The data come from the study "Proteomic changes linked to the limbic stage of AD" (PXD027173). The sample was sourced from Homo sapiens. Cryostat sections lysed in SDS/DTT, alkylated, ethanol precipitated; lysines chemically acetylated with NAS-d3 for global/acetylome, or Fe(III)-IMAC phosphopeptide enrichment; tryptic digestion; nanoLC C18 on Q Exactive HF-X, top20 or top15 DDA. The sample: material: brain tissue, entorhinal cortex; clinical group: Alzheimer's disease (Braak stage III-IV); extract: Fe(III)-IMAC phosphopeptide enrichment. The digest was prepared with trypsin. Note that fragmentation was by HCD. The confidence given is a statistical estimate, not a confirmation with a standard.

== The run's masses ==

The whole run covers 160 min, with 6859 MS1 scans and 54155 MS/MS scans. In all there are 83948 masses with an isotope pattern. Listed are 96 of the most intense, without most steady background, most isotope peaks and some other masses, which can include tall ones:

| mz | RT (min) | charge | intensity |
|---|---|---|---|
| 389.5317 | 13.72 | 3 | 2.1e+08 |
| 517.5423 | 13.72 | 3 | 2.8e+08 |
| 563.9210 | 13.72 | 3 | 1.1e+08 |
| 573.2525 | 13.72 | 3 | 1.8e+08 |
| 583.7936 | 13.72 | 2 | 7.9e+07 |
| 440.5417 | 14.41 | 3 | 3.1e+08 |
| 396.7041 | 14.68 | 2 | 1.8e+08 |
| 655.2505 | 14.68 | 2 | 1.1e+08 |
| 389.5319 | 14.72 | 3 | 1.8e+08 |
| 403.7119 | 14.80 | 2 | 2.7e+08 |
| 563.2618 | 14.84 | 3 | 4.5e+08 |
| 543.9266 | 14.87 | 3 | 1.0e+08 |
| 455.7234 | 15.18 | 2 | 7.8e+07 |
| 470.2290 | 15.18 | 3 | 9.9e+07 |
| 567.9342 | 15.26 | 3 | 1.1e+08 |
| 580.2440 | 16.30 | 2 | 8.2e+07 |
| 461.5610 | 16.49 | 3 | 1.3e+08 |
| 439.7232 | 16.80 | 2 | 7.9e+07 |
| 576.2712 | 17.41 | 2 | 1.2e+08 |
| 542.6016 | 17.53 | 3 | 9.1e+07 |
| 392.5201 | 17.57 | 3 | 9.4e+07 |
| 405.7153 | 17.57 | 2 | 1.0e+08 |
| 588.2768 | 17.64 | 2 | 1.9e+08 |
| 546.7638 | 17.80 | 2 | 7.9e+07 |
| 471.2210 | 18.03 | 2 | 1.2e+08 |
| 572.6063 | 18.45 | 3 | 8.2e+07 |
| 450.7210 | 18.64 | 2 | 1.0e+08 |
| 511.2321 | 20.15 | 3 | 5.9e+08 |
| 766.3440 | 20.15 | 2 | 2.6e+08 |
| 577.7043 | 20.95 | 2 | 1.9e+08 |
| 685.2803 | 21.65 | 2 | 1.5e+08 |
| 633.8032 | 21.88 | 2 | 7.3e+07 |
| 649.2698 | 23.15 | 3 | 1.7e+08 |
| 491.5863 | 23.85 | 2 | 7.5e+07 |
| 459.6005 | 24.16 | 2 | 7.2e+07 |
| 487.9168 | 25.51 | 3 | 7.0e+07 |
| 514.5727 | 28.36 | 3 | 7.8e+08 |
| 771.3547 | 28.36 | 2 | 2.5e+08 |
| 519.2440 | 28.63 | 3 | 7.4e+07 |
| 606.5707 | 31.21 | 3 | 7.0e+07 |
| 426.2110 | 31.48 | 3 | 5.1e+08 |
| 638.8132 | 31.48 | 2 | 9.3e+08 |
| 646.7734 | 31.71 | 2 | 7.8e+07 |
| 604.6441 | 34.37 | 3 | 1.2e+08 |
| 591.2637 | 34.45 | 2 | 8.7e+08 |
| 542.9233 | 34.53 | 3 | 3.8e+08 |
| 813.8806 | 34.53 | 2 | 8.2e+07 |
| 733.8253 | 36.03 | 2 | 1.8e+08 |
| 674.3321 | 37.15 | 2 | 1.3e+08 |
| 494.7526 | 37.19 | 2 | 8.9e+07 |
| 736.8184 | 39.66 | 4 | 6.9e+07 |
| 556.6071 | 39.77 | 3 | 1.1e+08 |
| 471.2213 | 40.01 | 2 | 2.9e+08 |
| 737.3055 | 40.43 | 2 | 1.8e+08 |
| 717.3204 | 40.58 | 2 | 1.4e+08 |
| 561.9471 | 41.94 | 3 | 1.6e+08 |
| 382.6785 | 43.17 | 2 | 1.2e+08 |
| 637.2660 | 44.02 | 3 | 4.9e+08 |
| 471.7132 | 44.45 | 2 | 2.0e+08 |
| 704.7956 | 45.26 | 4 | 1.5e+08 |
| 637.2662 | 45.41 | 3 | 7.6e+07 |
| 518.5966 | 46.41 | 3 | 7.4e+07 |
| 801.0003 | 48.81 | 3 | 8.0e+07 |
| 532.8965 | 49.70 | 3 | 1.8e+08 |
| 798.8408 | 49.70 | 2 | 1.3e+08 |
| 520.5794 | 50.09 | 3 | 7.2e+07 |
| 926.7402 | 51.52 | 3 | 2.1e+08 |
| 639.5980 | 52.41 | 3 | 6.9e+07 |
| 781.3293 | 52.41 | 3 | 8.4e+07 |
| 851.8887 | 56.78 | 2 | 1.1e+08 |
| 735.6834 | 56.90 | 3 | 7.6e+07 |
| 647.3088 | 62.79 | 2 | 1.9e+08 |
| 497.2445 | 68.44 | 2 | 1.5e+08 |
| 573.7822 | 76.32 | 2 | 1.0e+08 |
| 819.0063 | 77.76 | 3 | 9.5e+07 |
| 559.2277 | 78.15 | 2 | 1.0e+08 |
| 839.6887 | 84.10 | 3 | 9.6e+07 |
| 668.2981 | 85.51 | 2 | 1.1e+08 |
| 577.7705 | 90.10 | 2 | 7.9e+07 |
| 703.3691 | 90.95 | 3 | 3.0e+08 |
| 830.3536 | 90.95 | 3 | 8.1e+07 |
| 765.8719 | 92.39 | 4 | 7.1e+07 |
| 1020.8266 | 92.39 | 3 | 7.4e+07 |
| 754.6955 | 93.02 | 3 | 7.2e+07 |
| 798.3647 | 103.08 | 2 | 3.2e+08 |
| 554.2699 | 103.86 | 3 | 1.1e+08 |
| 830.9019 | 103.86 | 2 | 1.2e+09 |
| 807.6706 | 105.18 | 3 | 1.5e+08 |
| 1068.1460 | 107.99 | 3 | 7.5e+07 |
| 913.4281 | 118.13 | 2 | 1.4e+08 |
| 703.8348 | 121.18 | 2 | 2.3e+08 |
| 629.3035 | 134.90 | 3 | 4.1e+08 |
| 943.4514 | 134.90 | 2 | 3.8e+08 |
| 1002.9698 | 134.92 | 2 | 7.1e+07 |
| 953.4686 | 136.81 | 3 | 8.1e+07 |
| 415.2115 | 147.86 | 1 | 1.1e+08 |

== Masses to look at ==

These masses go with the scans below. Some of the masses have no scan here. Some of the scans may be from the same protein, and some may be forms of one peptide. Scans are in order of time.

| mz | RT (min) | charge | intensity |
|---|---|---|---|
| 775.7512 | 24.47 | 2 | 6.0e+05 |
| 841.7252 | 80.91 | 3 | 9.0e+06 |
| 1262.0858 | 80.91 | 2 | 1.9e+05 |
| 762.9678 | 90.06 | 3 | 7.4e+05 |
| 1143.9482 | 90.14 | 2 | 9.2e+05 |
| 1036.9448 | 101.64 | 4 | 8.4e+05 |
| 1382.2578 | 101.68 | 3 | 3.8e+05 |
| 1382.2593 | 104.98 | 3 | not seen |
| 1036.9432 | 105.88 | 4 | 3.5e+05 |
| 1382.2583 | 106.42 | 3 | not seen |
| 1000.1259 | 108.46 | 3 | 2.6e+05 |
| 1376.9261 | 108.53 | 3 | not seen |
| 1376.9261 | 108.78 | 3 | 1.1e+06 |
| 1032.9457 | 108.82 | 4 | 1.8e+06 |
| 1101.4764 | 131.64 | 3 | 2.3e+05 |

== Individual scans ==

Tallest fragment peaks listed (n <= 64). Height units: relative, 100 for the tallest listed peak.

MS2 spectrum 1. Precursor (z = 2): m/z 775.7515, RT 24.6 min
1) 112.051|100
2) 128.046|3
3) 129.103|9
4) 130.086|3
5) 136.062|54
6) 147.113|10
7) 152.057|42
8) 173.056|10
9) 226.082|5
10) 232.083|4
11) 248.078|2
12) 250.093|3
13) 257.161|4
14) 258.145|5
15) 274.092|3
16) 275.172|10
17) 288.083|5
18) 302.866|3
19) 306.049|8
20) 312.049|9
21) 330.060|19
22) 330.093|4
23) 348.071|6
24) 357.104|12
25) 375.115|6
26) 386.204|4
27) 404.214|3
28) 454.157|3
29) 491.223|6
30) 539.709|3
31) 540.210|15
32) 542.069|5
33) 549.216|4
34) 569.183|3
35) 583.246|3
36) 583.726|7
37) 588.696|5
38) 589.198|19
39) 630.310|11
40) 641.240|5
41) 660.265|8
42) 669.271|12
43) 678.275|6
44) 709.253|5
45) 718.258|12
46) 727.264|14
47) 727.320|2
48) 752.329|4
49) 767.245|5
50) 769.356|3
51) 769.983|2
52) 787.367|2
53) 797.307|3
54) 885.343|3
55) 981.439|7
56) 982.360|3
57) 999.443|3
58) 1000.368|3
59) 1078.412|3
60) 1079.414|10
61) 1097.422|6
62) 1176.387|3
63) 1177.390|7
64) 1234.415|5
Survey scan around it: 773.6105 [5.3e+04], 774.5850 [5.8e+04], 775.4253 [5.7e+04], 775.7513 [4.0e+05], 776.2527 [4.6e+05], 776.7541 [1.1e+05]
ID: GDDSPDS(+79.97)S(+79.97)PEEQK
Confidence in the match: confident
Runners-up: -
Peak annotations:
  357.10 b4-H2O
  630.31 y5
  275.17 y2
  173.06 b2
  147.11 y1
  129.10 y1-H2O
  375.12 b4
  258.15 y2-NH3
  588.70 y9++
  288.08 b3
  386.20 y3-H2O
  257.16 y2-H2O
  130.09 y1-NH3
  404.21 y3
  454.16 b5-H2O
  1176.39 y9
  539.71 y9-H3PO4++
  1078.41 y9-H3PO4
  797.31 y6
  569.18 b6-H2O

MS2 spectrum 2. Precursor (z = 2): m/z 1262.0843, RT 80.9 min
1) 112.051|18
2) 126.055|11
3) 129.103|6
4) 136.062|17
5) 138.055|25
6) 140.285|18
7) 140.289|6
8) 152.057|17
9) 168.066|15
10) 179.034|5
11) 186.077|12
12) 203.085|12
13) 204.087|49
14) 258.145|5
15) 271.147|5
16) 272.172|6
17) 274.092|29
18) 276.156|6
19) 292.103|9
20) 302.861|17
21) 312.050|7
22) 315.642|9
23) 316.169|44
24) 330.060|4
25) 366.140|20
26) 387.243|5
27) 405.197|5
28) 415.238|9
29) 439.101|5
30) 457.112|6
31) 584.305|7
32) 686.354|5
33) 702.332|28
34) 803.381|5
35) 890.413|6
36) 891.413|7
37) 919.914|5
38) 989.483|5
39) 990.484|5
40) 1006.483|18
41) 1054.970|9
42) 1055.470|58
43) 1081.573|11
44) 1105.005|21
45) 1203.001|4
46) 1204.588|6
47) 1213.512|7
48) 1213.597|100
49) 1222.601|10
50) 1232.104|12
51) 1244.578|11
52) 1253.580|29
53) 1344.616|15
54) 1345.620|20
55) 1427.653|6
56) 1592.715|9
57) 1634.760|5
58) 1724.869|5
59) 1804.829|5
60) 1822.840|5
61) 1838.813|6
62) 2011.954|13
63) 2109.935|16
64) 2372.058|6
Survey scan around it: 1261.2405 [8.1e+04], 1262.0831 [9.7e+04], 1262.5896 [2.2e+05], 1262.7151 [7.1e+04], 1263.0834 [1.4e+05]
ID: AMIVPSSPSKT(+79.97)PEEVSTPAEEEK
Confidence in the match: fairly confident
Runners-up: -
Peak annotations:
  316.17 b3
  1253.58 prec-NH3++
  702.33 y6
  1345.62 y12 M+1
  1344.62 y12
  203.09 b2
  1081.57 b11-H3PO4
  415.24 b4
  1054.97 y19++
  584.31 internal PSSPSK
  890.41 y8
  1427.65 y13-H3PO4
  129.10 y1-H2O
  276.16 y2
  387.24 a4
  258.15 y2-H2O
  990.48 y9 M+1
  686.35 b7
  803.38 y7
  405.20 y3
  989.48 y9

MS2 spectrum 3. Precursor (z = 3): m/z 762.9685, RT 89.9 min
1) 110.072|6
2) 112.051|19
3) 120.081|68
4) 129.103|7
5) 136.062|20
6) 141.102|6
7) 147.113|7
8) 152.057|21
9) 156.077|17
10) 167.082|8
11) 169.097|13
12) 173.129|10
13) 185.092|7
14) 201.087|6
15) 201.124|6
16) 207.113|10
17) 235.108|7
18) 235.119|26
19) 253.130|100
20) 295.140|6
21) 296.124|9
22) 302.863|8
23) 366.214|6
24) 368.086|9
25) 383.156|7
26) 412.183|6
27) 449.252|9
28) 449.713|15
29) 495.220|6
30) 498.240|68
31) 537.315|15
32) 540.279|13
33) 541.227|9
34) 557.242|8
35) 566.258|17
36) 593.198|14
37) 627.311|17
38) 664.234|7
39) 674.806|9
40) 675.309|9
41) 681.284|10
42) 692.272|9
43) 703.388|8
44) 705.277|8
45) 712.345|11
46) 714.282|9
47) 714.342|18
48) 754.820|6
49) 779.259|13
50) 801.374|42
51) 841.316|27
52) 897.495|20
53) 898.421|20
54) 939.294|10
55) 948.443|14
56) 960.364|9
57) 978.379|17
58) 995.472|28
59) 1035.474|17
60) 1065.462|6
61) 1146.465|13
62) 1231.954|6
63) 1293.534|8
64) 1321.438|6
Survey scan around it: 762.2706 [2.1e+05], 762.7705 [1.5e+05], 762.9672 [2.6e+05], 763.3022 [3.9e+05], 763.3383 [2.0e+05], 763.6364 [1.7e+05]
ID: AES(+79.97)PQADC(+57.02)PSESFSSSSSLPH
Confidence in the match: confident
Runners-up: -
Peak annotations:
  253.13 y2
  120.08 F immonium
  801.37 y8
  841.32 b8-H3PO4
  235.12 y2-H2O
  714.34 y7
  1035.47 y10
  627.31 y6
  566.26 b6-H3PO4
  156.08 y1
  948.44 y9
  593.20 b5
  540.28 y5
  779.26 b7
  681.28 b7-H3PO4
  173.13 internal SL-CO
  939.29 b8
  207.11 internal SF-CO
  675.31 y13++ M+1
  674.81 y13++
  368.09 b3
  167.08 internal PS-H2O
  664.23 b6
  235.11 internal SF
  185.09 internal PS
  110.07 H immonium
  201.12 internal SL
  412.18 internal PQAD
  201.09 b2
  754.82 y14++
  495.22 b5-H3PO4
  1321.44 b12-H2O
  366.21 y3

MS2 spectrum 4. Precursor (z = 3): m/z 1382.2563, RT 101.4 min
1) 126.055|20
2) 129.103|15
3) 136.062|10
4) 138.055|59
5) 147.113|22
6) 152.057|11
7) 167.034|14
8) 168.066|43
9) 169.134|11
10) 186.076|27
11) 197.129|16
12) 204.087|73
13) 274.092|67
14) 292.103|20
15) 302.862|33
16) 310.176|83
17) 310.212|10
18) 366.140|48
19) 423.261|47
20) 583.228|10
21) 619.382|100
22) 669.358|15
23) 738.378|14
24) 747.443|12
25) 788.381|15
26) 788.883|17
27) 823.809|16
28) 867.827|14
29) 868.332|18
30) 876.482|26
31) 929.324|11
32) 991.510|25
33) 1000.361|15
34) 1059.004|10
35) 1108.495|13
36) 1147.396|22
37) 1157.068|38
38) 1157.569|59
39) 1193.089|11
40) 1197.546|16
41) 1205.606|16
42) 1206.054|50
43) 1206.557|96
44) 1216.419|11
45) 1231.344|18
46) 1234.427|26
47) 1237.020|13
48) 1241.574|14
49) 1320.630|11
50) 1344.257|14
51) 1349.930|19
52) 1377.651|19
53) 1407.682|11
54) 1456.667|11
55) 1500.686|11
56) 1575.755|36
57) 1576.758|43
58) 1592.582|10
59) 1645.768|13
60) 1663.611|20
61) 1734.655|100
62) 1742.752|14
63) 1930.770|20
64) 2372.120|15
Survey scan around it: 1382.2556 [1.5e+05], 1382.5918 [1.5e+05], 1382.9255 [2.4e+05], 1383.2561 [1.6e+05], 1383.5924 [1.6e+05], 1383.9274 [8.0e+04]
ID: IC(+57.02)DGHGC(+57.02)EAM(+15.99)SPSSSAAPVSSGLQS(+79.97)PTGDDVDEQPVIYK
Confidence in the match: fairly confident
Runners-up: -
Peak annotations:
  619.38 y5
  1734.66 b17
  1206.56 y22++ M+1
  310.18 y2
  1157.57 y22-H3PO4++ M+1
  1206.05 y22++
  423.26 y3
  1576.76 y14 M+1
  1157.07 y22-H3PO4++
  1575.76 y14
  876.48 y7
  1234.43 b11
  991.51 y8
  1147.40 b10
  147.11 y1
  1663.61 b16
  1930.77 b19
  1377.65 y12
  868.33 b17++ M+1
  788.88 y14++ M+1
  1197.55 y22-NH3++
  1205.61 y10
  197.13 internal PV
  129.10 y1-H2O
  1000.36 b9
  788.38 y14++
  1241.57 y23++
  1742.75 y15
  867.83 b17++
  747.44 y6
  929.32 b8
  169.13 internal PV-CO
  1320.63 y11
  1216.42 b11-H2O
  1592.58 b15
  1059.00 y20-H3PO4++
  583.23 b5
  310.21 internal PVI

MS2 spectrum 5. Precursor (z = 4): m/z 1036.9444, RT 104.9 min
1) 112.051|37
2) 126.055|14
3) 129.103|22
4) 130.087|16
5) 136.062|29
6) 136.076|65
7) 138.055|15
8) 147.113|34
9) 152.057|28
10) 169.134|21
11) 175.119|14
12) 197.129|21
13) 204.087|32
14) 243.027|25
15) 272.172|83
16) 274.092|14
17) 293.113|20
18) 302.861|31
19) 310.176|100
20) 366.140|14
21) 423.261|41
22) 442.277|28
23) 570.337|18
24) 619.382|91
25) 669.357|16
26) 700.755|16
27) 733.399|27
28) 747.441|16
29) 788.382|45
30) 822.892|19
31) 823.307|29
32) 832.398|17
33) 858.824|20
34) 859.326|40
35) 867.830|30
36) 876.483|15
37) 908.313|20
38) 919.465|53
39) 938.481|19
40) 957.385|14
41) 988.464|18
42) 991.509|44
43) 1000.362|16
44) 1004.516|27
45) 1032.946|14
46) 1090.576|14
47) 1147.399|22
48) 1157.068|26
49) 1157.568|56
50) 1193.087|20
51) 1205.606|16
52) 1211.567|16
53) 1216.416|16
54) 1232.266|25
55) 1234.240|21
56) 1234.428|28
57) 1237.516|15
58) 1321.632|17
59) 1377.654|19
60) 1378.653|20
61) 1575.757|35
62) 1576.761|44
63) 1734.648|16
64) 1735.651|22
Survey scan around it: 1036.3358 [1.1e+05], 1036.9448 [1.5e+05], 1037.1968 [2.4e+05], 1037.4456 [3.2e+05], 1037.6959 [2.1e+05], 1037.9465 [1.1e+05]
Same neutral mass as scan 4, in a different charge state, but 4 min later. The peaks in common include scan 4's y5, y6, y7, y8, y10, y12, y14 and y14++.
ID: IC(+57.02)DGHGC(+57.02)EAM(+15.99)SPSSSAAPVSSGLQS(+79.97)PTGDDVDEQPVIYK
Confidence in the match: leaning
Runners-up: -
Peak annotations:
  310.18 y2
  619.38 y5
  136.08 Y immonium
  1157.57 y22-H3PO4++ M+1
  788.38 y14++
  991.51 y8
  1576.76 y14 M+1
  423.26 y3
  859.33 b17-H2O++ M+1
  1575.76 y14
  147.11 y1
  867.83 b17++
  823.31 b16-H2O++
  1234.43 b11
  1157.07 y22-H3PO4++
  129.10 y1-H2O
  1147.40 b10
  1735.65 b17 M+1
  169.13 internal PV-CO
  197.13 internal PV
  858.82 b17-H2O++
  1378.65 y12 M+1
  1377.65 y12
  822.89 y15-H3PO4++
  1216.42 b11-H2O
  700.76 b13-H2O++
  1205.61 y10
  130.09 y1-NH3
  1734.65 b17
  1000.36 b9
  747.44 y6
  876.48 y7
  1090.58 y9

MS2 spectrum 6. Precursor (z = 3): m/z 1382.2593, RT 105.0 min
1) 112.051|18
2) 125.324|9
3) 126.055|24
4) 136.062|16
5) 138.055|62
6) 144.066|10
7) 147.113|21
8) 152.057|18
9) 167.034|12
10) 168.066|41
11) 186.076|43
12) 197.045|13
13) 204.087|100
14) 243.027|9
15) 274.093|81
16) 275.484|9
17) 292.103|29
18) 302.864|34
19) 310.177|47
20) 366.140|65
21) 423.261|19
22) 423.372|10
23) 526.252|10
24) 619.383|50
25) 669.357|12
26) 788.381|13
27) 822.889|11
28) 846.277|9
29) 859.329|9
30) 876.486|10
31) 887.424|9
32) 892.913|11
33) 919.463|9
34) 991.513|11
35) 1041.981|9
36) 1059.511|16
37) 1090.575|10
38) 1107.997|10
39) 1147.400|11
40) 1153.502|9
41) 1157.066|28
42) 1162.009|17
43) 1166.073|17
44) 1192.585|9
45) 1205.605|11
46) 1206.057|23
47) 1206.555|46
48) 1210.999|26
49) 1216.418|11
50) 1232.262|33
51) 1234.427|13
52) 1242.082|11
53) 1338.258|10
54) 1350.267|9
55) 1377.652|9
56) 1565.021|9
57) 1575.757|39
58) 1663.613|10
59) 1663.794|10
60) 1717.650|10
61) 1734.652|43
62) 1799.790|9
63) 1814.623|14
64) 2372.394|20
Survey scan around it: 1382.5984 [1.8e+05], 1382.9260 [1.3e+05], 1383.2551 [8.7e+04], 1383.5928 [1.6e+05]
The same precursor as scan 4, but 4 min later. Recurring here: that scan's y5, y7, y8, y10, y12, y14, y14++ and y22++.
ID: IC(+57.02)DGHGC(+57.02)EAM(+15.99)SPSSSAAPVSSGLQS(+79.97)PTGDDVDEQPVIYK
Confidence in the match: fairly confident
Runners-up: -
Peak annotations:
  619.38 y5
  310.18 y2
  1206.56 y22++ M+1
  1734.65 b17
  1575.76 y14
  1157.07 y22-H3PO4++
  1206.06 y22++
  147.11 y1
  423.26 y3
  788.38 y14++
  1234.43 b11
  1205.61 y10
  1147.40 b10
  991.51 y8
  1216.42 b11-H2O
  822.89 y15-H3PO4++
  1090.58 y9
  876.49 y7
  1108.00 y20++
  1663.61 b16
  1377.65 y12
  1192.59 y23-H3PO4++

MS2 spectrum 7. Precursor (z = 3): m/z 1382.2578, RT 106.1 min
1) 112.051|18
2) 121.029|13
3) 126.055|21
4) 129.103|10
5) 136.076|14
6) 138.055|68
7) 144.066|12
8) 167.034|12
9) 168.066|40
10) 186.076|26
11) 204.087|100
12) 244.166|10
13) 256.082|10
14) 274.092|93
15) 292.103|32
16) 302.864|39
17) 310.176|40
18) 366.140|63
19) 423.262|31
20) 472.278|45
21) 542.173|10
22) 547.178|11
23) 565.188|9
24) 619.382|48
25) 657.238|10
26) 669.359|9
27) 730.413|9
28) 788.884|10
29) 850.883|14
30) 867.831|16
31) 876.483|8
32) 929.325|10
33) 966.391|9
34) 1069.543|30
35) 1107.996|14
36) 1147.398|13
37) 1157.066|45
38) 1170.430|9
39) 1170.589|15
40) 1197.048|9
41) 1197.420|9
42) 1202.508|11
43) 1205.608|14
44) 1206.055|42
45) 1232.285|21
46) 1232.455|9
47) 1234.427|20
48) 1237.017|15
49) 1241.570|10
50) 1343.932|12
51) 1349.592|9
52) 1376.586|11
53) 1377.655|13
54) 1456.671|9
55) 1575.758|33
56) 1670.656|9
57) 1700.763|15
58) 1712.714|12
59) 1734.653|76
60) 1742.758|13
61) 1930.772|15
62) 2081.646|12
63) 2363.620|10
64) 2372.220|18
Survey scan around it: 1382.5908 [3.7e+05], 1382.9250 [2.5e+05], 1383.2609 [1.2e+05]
Same precursor as scan 4, but 5 min later. Recurring here: scan 4's y5, y7, y10, y12, y14, y15, y22++ and y23++.
ID: IC(+57.02)DGHGC(+57.02)EAM(+15.99)SPSSSAAPVSSGLQS(+79.97)PTGDDVDEQPVIYK
Confidence in the match: fairly confident
Runners-up: -
Peak annotations:
  1734.65 b17
  619.38 y5
  1157.07 y22-H3PO4++
  1206.06 y22++
  310.18 y2
  1575.76 y14
  423.26 y3
  1234.43 b11
  867.83 b17++
  1930.77 b19
  1108.00 y20++
  1205.61 y10
  136.08 Y immonium
  1147.40 b10
  1377.66 y12
  1742.76 y15
  1376.59 prec-NH3+++
  129.10 y1-H2O
  929.33 b8
  1241.57 y23++
  657.24 b12-H2O++
  1170.43 b11-CH4SO
  1197.05 y22-H2O++
  730.41 y6-NH3
  1349.59 prec-H3PO4+++
  1670.66 b17-CH4SO
  876.48 y7

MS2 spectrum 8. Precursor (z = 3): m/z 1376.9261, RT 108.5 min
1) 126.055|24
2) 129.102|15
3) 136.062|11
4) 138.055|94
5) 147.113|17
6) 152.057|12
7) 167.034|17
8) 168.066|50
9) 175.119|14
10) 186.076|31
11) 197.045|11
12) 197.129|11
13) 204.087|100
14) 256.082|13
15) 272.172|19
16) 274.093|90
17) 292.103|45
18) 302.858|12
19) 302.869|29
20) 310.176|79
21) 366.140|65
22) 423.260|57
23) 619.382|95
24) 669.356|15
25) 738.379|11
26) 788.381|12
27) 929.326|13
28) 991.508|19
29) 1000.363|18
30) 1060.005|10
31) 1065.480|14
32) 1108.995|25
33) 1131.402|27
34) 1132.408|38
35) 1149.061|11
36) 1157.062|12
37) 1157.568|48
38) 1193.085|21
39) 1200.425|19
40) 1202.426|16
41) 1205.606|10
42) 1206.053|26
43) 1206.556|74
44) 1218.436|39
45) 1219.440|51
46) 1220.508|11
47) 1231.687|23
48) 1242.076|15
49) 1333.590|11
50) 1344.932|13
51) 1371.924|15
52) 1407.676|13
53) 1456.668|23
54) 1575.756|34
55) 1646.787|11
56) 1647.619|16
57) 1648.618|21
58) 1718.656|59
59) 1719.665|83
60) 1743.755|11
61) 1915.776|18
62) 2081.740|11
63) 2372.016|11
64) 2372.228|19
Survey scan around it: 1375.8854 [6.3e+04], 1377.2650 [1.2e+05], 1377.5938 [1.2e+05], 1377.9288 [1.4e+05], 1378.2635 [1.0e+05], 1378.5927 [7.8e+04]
Against scan 4, this peptide measures about 15.99 Da lighter. Shared peaks include scan 4's y2, y3, y5, y8, y10, y14, y14++ and y22++. Shifted by that mass: scan 4's b10 to 1131.40, b11 to 1218.44, b16 to 1647.62, b17 to 1718.66.
ID: IC(+57.02)DGHGC(+57.02)EAMSPSSSAAPVSSGLQS(+79.97)PTGDDVDEQPVIYK
Confidence in the match: leaning
Runners-up: IC(+57.02)DGHGC(+57.02)EAMSPSSSAAPVS(+79.97)SGLQSPTGDDVDEQPVIYK (doubtful); IC(+57.02)DGHGC(+57.02)EAMSPSSSAAPVSS(+79.97)GLQSPTGDDVDEQPVIYK (doubtful)
Peak annotations under the best match:
  619.38 y5
  1719.67 b17 M+1
  310.18 y2
  1718.66 b17
  423.26 y3
  1219.44 b11 M+1
  1218.44 b11
  1575.76 y14
  1131.40 b10
  1206.05 y22++
  1648.62 b16 M+1
  1200.43 b11-H2O
  991.51 y8
  1000.36 b9
  147.11 y1
  1647.62 b16
  129.10 y1-H2O
  929.33 b8
  1157.06 y22-H3PO4++
  788.38 y14++
  1205.61 y10

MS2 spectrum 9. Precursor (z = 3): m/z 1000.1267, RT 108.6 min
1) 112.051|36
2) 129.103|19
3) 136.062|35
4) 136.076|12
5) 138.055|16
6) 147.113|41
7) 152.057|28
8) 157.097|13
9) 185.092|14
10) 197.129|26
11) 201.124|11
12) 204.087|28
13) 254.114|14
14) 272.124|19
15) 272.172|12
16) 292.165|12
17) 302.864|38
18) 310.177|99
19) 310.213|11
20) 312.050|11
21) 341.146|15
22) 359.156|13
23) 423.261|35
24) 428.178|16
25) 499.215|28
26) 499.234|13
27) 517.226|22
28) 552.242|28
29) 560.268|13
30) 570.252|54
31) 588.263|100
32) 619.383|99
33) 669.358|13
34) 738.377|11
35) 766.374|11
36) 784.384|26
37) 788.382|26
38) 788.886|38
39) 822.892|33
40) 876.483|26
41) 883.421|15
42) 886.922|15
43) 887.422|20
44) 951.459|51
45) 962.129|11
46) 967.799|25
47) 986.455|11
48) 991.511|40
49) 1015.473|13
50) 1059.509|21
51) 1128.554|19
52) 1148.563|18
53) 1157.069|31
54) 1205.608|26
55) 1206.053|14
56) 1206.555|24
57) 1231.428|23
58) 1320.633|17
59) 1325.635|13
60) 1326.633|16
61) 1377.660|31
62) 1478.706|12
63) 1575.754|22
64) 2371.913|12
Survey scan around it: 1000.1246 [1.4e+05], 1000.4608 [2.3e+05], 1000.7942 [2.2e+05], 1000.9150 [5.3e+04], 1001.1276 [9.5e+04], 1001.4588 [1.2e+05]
Against scan 4, the neutral mass is about 1146.39 Da lighter. Shared peaks include scan 4's y7, y8, y10, y11, y12, y14, y14++ and y22++. Shifted by that mass: scan 4's b16 to 517.23 (b6 here), b17 to 588.26 (b7 here), b19 to 784.38 (b9 here).
ID: SPSSSAAPVSSGLQS(+79.97)PTGDDVDEQPVIYK
Confidence in the match: confident
Runners-up: -
Peak annotations:
  588.26 b7
  619.38 y5
  310.18 y2
  570.25 b7-H2O
  147.11 y1
  991.51 y8
  788.89 y14++ M+1
  423.26 y3
  822.89 y15-H3PO4++
  1157.07 y22-H3PO4++
  1377.66 y12
  499.22 b6-H2O
  784.38 b9
  876.48 y7
  788.38 y14++
  197.13 internal PV
  1205.61 y10
  1206.56 y22++ M+1
  517.23 b6
  1575.75 y14
  887.42 y16-H3PO4++ M+1
  129.10 y1-H2O
  1128.55 b13
  272.12 b3
  1320.63 y11
  1326.63 b15-H3PO4 M+1
  428.18 b5-H2O
  886.92 y16-H3PO4++
  341.15 b4-H2O
  185.09 b2
  254.11 b3-H2O
  1206.05 y22++
  1015.47 b12
  1325.64 b15-H3PO4
  560.27 a7
  359.16 b4
  157.10 a2
  1478.71 y13
  292.17 y2-H2O
  136.08 Y immonium
  310.21 internal PVI
  766.37 b9-H2O

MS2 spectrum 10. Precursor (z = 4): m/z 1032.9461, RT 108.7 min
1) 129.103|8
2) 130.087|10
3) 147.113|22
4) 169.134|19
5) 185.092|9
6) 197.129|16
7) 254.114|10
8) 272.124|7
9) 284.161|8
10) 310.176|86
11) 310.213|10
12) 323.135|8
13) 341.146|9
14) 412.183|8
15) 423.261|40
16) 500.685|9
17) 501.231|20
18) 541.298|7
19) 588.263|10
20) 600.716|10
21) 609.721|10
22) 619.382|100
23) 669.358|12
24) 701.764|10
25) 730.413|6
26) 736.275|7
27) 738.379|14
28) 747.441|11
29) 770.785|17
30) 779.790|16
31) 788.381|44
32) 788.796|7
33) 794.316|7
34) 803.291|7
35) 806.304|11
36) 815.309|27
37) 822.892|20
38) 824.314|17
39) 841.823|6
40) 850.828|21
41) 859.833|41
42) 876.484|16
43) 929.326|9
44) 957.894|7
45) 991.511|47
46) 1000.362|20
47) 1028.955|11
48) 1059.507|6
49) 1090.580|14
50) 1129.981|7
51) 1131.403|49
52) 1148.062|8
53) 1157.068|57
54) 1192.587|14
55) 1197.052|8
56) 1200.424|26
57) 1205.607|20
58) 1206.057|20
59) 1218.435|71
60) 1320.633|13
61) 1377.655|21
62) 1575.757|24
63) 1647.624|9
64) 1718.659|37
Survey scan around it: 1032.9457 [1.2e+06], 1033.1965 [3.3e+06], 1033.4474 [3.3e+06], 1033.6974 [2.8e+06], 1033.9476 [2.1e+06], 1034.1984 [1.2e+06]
Compared with scan 4, the neutral mass is about 15.99 Da lighter. The peaks in common include that scan's y7, y8, y10, y11, y12, y14, y14++ and y22++. Moved by the same mass, divided by the ion's charge: that scan's b10 to 1131.40, b11 to 1218.44, b16 to 1647.62, b17 to 1718.66, b17++ to 859.83.
ID: IC(+57.02)DGHGC(+57.02)EAMSPSSSAAPVSSGLQS(+79.97)PTGDDVDEQPVIYK
Confidence in the match: fairly confident
Runners-up: -
Peak annotations:
  619.38 y5
  310.18 y2
  1218.44 b11
  1157.07 y22-H3PO4++
  1131.40 b10
  991.51 y8
  788.38 y14++
  859.83 b17++
  423.26 y3
  1718.66 b17
  815.31 b16-H2O++
  1200.42 b11-H2O
  1575.76 y14
  147.11 y1
  1377.66 y12
  850.83 b17-H2O++
  1000.36 b9
  501.23 internal PSSSAA
  1205.61 y10
  1206.06 y22++
  822.89 y15-H3PO4++
  169.13 internal PV-CO
  824.31 b16++
  876.48 y7
  197.13 internal PV
  779.79 b15-H2O++
  1192.59 y23-H3PO4++
  1090.58 y9
  1320.63 y11
  747.44 y6
  609.72 b11++
  254.11 internal SPS-H2O
  310.21 internal PVI
  600.72 b11-H2O++
  130.09 y1-NH3
  701.76 b13++
  929.33 b8
  185.09 internal SP
  1647.62 b16
  500.69 b9++
  284.16 internal PVS
  1197.05 y22-H2O++
  129.10 y1-H2O
  272.12 internal SPS
  541.30 internal PVSSGL
  788.80 b15++
  1129.98 b23++
  736.28 b14-H2O++
  957.89 b19++
  730.41 y6-NH3

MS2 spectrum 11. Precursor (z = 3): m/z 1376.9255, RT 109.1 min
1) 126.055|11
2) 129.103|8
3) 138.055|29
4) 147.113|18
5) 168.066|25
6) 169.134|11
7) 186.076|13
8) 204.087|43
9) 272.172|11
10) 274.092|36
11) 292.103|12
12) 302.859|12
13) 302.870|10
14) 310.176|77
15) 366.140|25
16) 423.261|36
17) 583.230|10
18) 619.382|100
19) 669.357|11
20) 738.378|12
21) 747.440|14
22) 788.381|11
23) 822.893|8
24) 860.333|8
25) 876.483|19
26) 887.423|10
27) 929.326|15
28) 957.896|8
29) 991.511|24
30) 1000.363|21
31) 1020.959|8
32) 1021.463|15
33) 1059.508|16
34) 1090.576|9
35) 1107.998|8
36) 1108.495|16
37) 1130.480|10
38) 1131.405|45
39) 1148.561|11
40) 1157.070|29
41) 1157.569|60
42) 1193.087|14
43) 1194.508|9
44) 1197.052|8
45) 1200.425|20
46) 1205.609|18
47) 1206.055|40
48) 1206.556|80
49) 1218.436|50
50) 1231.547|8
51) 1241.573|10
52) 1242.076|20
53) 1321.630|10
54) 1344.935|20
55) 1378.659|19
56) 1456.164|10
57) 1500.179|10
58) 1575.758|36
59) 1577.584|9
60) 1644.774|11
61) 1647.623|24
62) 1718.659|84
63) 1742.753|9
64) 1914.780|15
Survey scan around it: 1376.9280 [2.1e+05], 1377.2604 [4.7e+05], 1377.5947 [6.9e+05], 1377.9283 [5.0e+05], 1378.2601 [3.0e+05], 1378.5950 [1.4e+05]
Same neutral mass as scan 10, at another charge and at about the same time. Recurring here: that scan's y6, y7, y8, y9, y10, y14, y14++ and y22++.
ID: IC(+57.02)DGHGC(+57.02)EAMSPSSSAAPVSSGLQS(+79.97)PTGDDVDEQPVIYK
Confidence in the match: confident
Runners-up: -
Peak annotations:
  619.38 y5
  1718.66 b17
  1206.56 y22++ M+1
  310.18 y2
  1157.57 y22-H3PO4++ M+1
  1218.44 b11
  1131.41 b10
  1206.06 y22++
  1575.76 y14
  423.26 y3
  1157.07 y22-H3PO4++
  1647.62 b16
  991.51 y8
  1000.36 b9
  1200.43 b11-H2O
  1242.08 y23++ M+1
  876.48 y7
  1205.61 y10
  147.11 y1
  1108.50 y20++ M+1
  1021.46 y18++ M+1
  1914.78 b19
  929.33 b8
  747.44 y6
  788.38 y14++
  1644.77 y15-H3PO4
  1456.16 y28++
  1241.57 y23++
  583.23 b5
  1090.58 y9
  1742.75 y15
  822.89 y15-H3PO4++
  129.10 y1-H2O
  1020.96 y18++
  957.90 b19++
  1108.00 y20++
  1197.05 y22-H2O++

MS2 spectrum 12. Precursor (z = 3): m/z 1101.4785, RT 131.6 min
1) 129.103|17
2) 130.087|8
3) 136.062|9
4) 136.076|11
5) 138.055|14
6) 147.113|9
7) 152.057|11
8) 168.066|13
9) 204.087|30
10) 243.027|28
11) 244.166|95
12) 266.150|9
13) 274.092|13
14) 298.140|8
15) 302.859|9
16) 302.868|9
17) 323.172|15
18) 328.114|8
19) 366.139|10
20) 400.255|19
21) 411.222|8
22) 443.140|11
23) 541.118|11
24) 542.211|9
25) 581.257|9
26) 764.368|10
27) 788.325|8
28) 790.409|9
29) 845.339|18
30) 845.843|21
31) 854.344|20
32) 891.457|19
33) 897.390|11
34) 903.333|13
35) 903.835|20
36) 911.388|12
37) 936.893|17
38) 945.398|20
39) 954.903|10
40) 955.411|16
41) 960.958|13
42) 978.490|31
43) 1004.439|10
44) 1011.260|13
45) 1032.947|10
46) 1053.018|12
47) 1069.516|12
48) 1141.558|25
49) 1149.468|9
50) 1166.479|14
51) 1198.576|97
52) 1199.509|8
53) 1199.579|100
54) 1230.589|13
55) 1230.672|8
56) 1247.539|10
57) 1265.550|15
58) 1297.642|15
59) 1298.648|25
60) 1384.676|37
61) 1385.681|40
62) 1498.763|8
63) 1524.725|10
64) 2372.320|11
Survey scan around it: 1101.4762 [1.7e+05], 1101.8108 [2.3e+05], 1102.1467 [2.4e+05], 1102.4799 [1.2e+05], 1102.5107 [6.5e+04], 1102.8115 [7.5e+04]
ID: ESETC(+57.02)DHPPIVS(+79.97)EEDISVGYSTFQDGVPK
Confidence in the match: fairly confident
Runners-up: -
Peak annotations:
  1199.58 y11 M+1
  1198.58 y11
  244.17 y2
  1385.68 y13 M+1
  1384.68 y13
  978.49 y9
  1141.56 y10
  903.84 b15++ M+1
  854.34 b15-H3PO4++
  891.46 y8
  400.26 y4
  129.10 y1-H2O
  1297.64 y12
  1265.55 b11
  1166.48 b10
  903.33 b15++
  541.12 internal S(+79.97)EED
  136.08 Y immonium
  1247.54 b11-H2O
  790.41 y7
  147.11 y1
  130.09 y1-NH3
  328.11 b3-H2O

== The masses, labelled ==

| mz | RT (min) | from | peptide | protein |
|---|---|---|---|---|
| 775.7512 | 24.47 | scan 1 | GDDSPDS(+79.97)S(+79.97)PEEQK | ANK2 |
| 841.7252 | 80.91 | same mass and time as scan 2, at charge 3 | AMIVPSSPSKT(+79.97)PEEVSTPAEEEK | ANK2 |
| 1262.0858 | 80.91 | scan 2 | AMIVPSSPSKT(+79.97)PEEVSTPAEEEK | ANK2 |
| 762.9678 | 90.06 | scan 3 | AES(+79.97)PQADC(+57.02)PSESFSSSSSLPH | ANK2 |
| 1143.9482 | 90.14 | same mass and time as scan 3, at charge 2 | AES(+79.97)PQADC(+57.02)PSESFSSSSSLPH | ANK2 |
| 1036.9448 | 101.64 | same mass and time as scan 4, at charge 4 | IC(+57.02)DGHGC(+57.02)EAM(+15.99)SPSSSAAPVSSGLQS(+79.97)PTGDDVDEQPVIYK | ANK2 |
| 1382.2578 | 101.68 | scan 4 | IC(+57.02)DGHGC(+57.02)EAM(+15.99)SPSSSAAPVSSGLQS(+79.97)PTGDDVDEQPVIYK | ANK2 |
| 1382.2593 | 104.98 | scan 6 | IC(+57.02)DGHGC(+57.02)EAM(+15.99)SPSSSAAPVSSGLQS(+79.97)PTGDDVDEQPVIYK | ANK2 |
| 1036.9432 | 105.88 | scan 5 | IC(+57.02)DGHGC(+57.02)EAM(+15.99)SPSSSAAPVSSGLQS(+79.97)PTGDDVDEQPVIYK (uncertain) | ANK2, if the peptide is right |
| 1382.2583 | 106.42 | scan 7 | IC(+57.02)DGHGC(+57.02)EAM(+15.99)SPSSSAAPVSSGLQS(+79.97)PTGDDVDEQPVIYK | ANK2 |
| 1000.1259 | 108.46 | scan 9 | SPSSSAAPVSSGLQS(+79.97)PTGDDVDEQPVIYK | ANK2 |
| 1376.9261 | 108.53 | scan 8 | IC(+57.02)DGHGC(+57.02)EAMSPSSSAAPVSSGLQS(+79.97)PTGDDVDEQPVIYK (site uncertain) | ANK2 |
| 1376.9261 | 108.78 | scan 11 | IC(+57.02)DGHGC(+57.02)EAMSPSSSAAPVSSGLQS(+79.97)PTGDDVDEQPVIYK | ANK2 |
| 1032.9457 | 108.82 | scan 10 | IC(+57.02)DGHGC(+57.02)EAMSPSSSAAPVSSGLQS(+79.97)PTGDDVDEQPVIYK | ANK2 |
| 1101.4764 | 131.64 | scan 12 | ESETC(+57.02)DHPPIVS(+79.97)EEDISVGYSTFQDGVPK | ANK2 |

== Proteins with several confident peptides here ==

- Scans 1, 2, 3, 4, 6, 7, 8, 9, 10, 11 and 12: 6 peptides of Ankyrin-2 (ANK2, Q01484). These scans cover residues 2771-2809, 2832-2852, 3270-3282, 3702-3730 and 3787-3809 of its 3957 residues. Scan 5 may belong here too.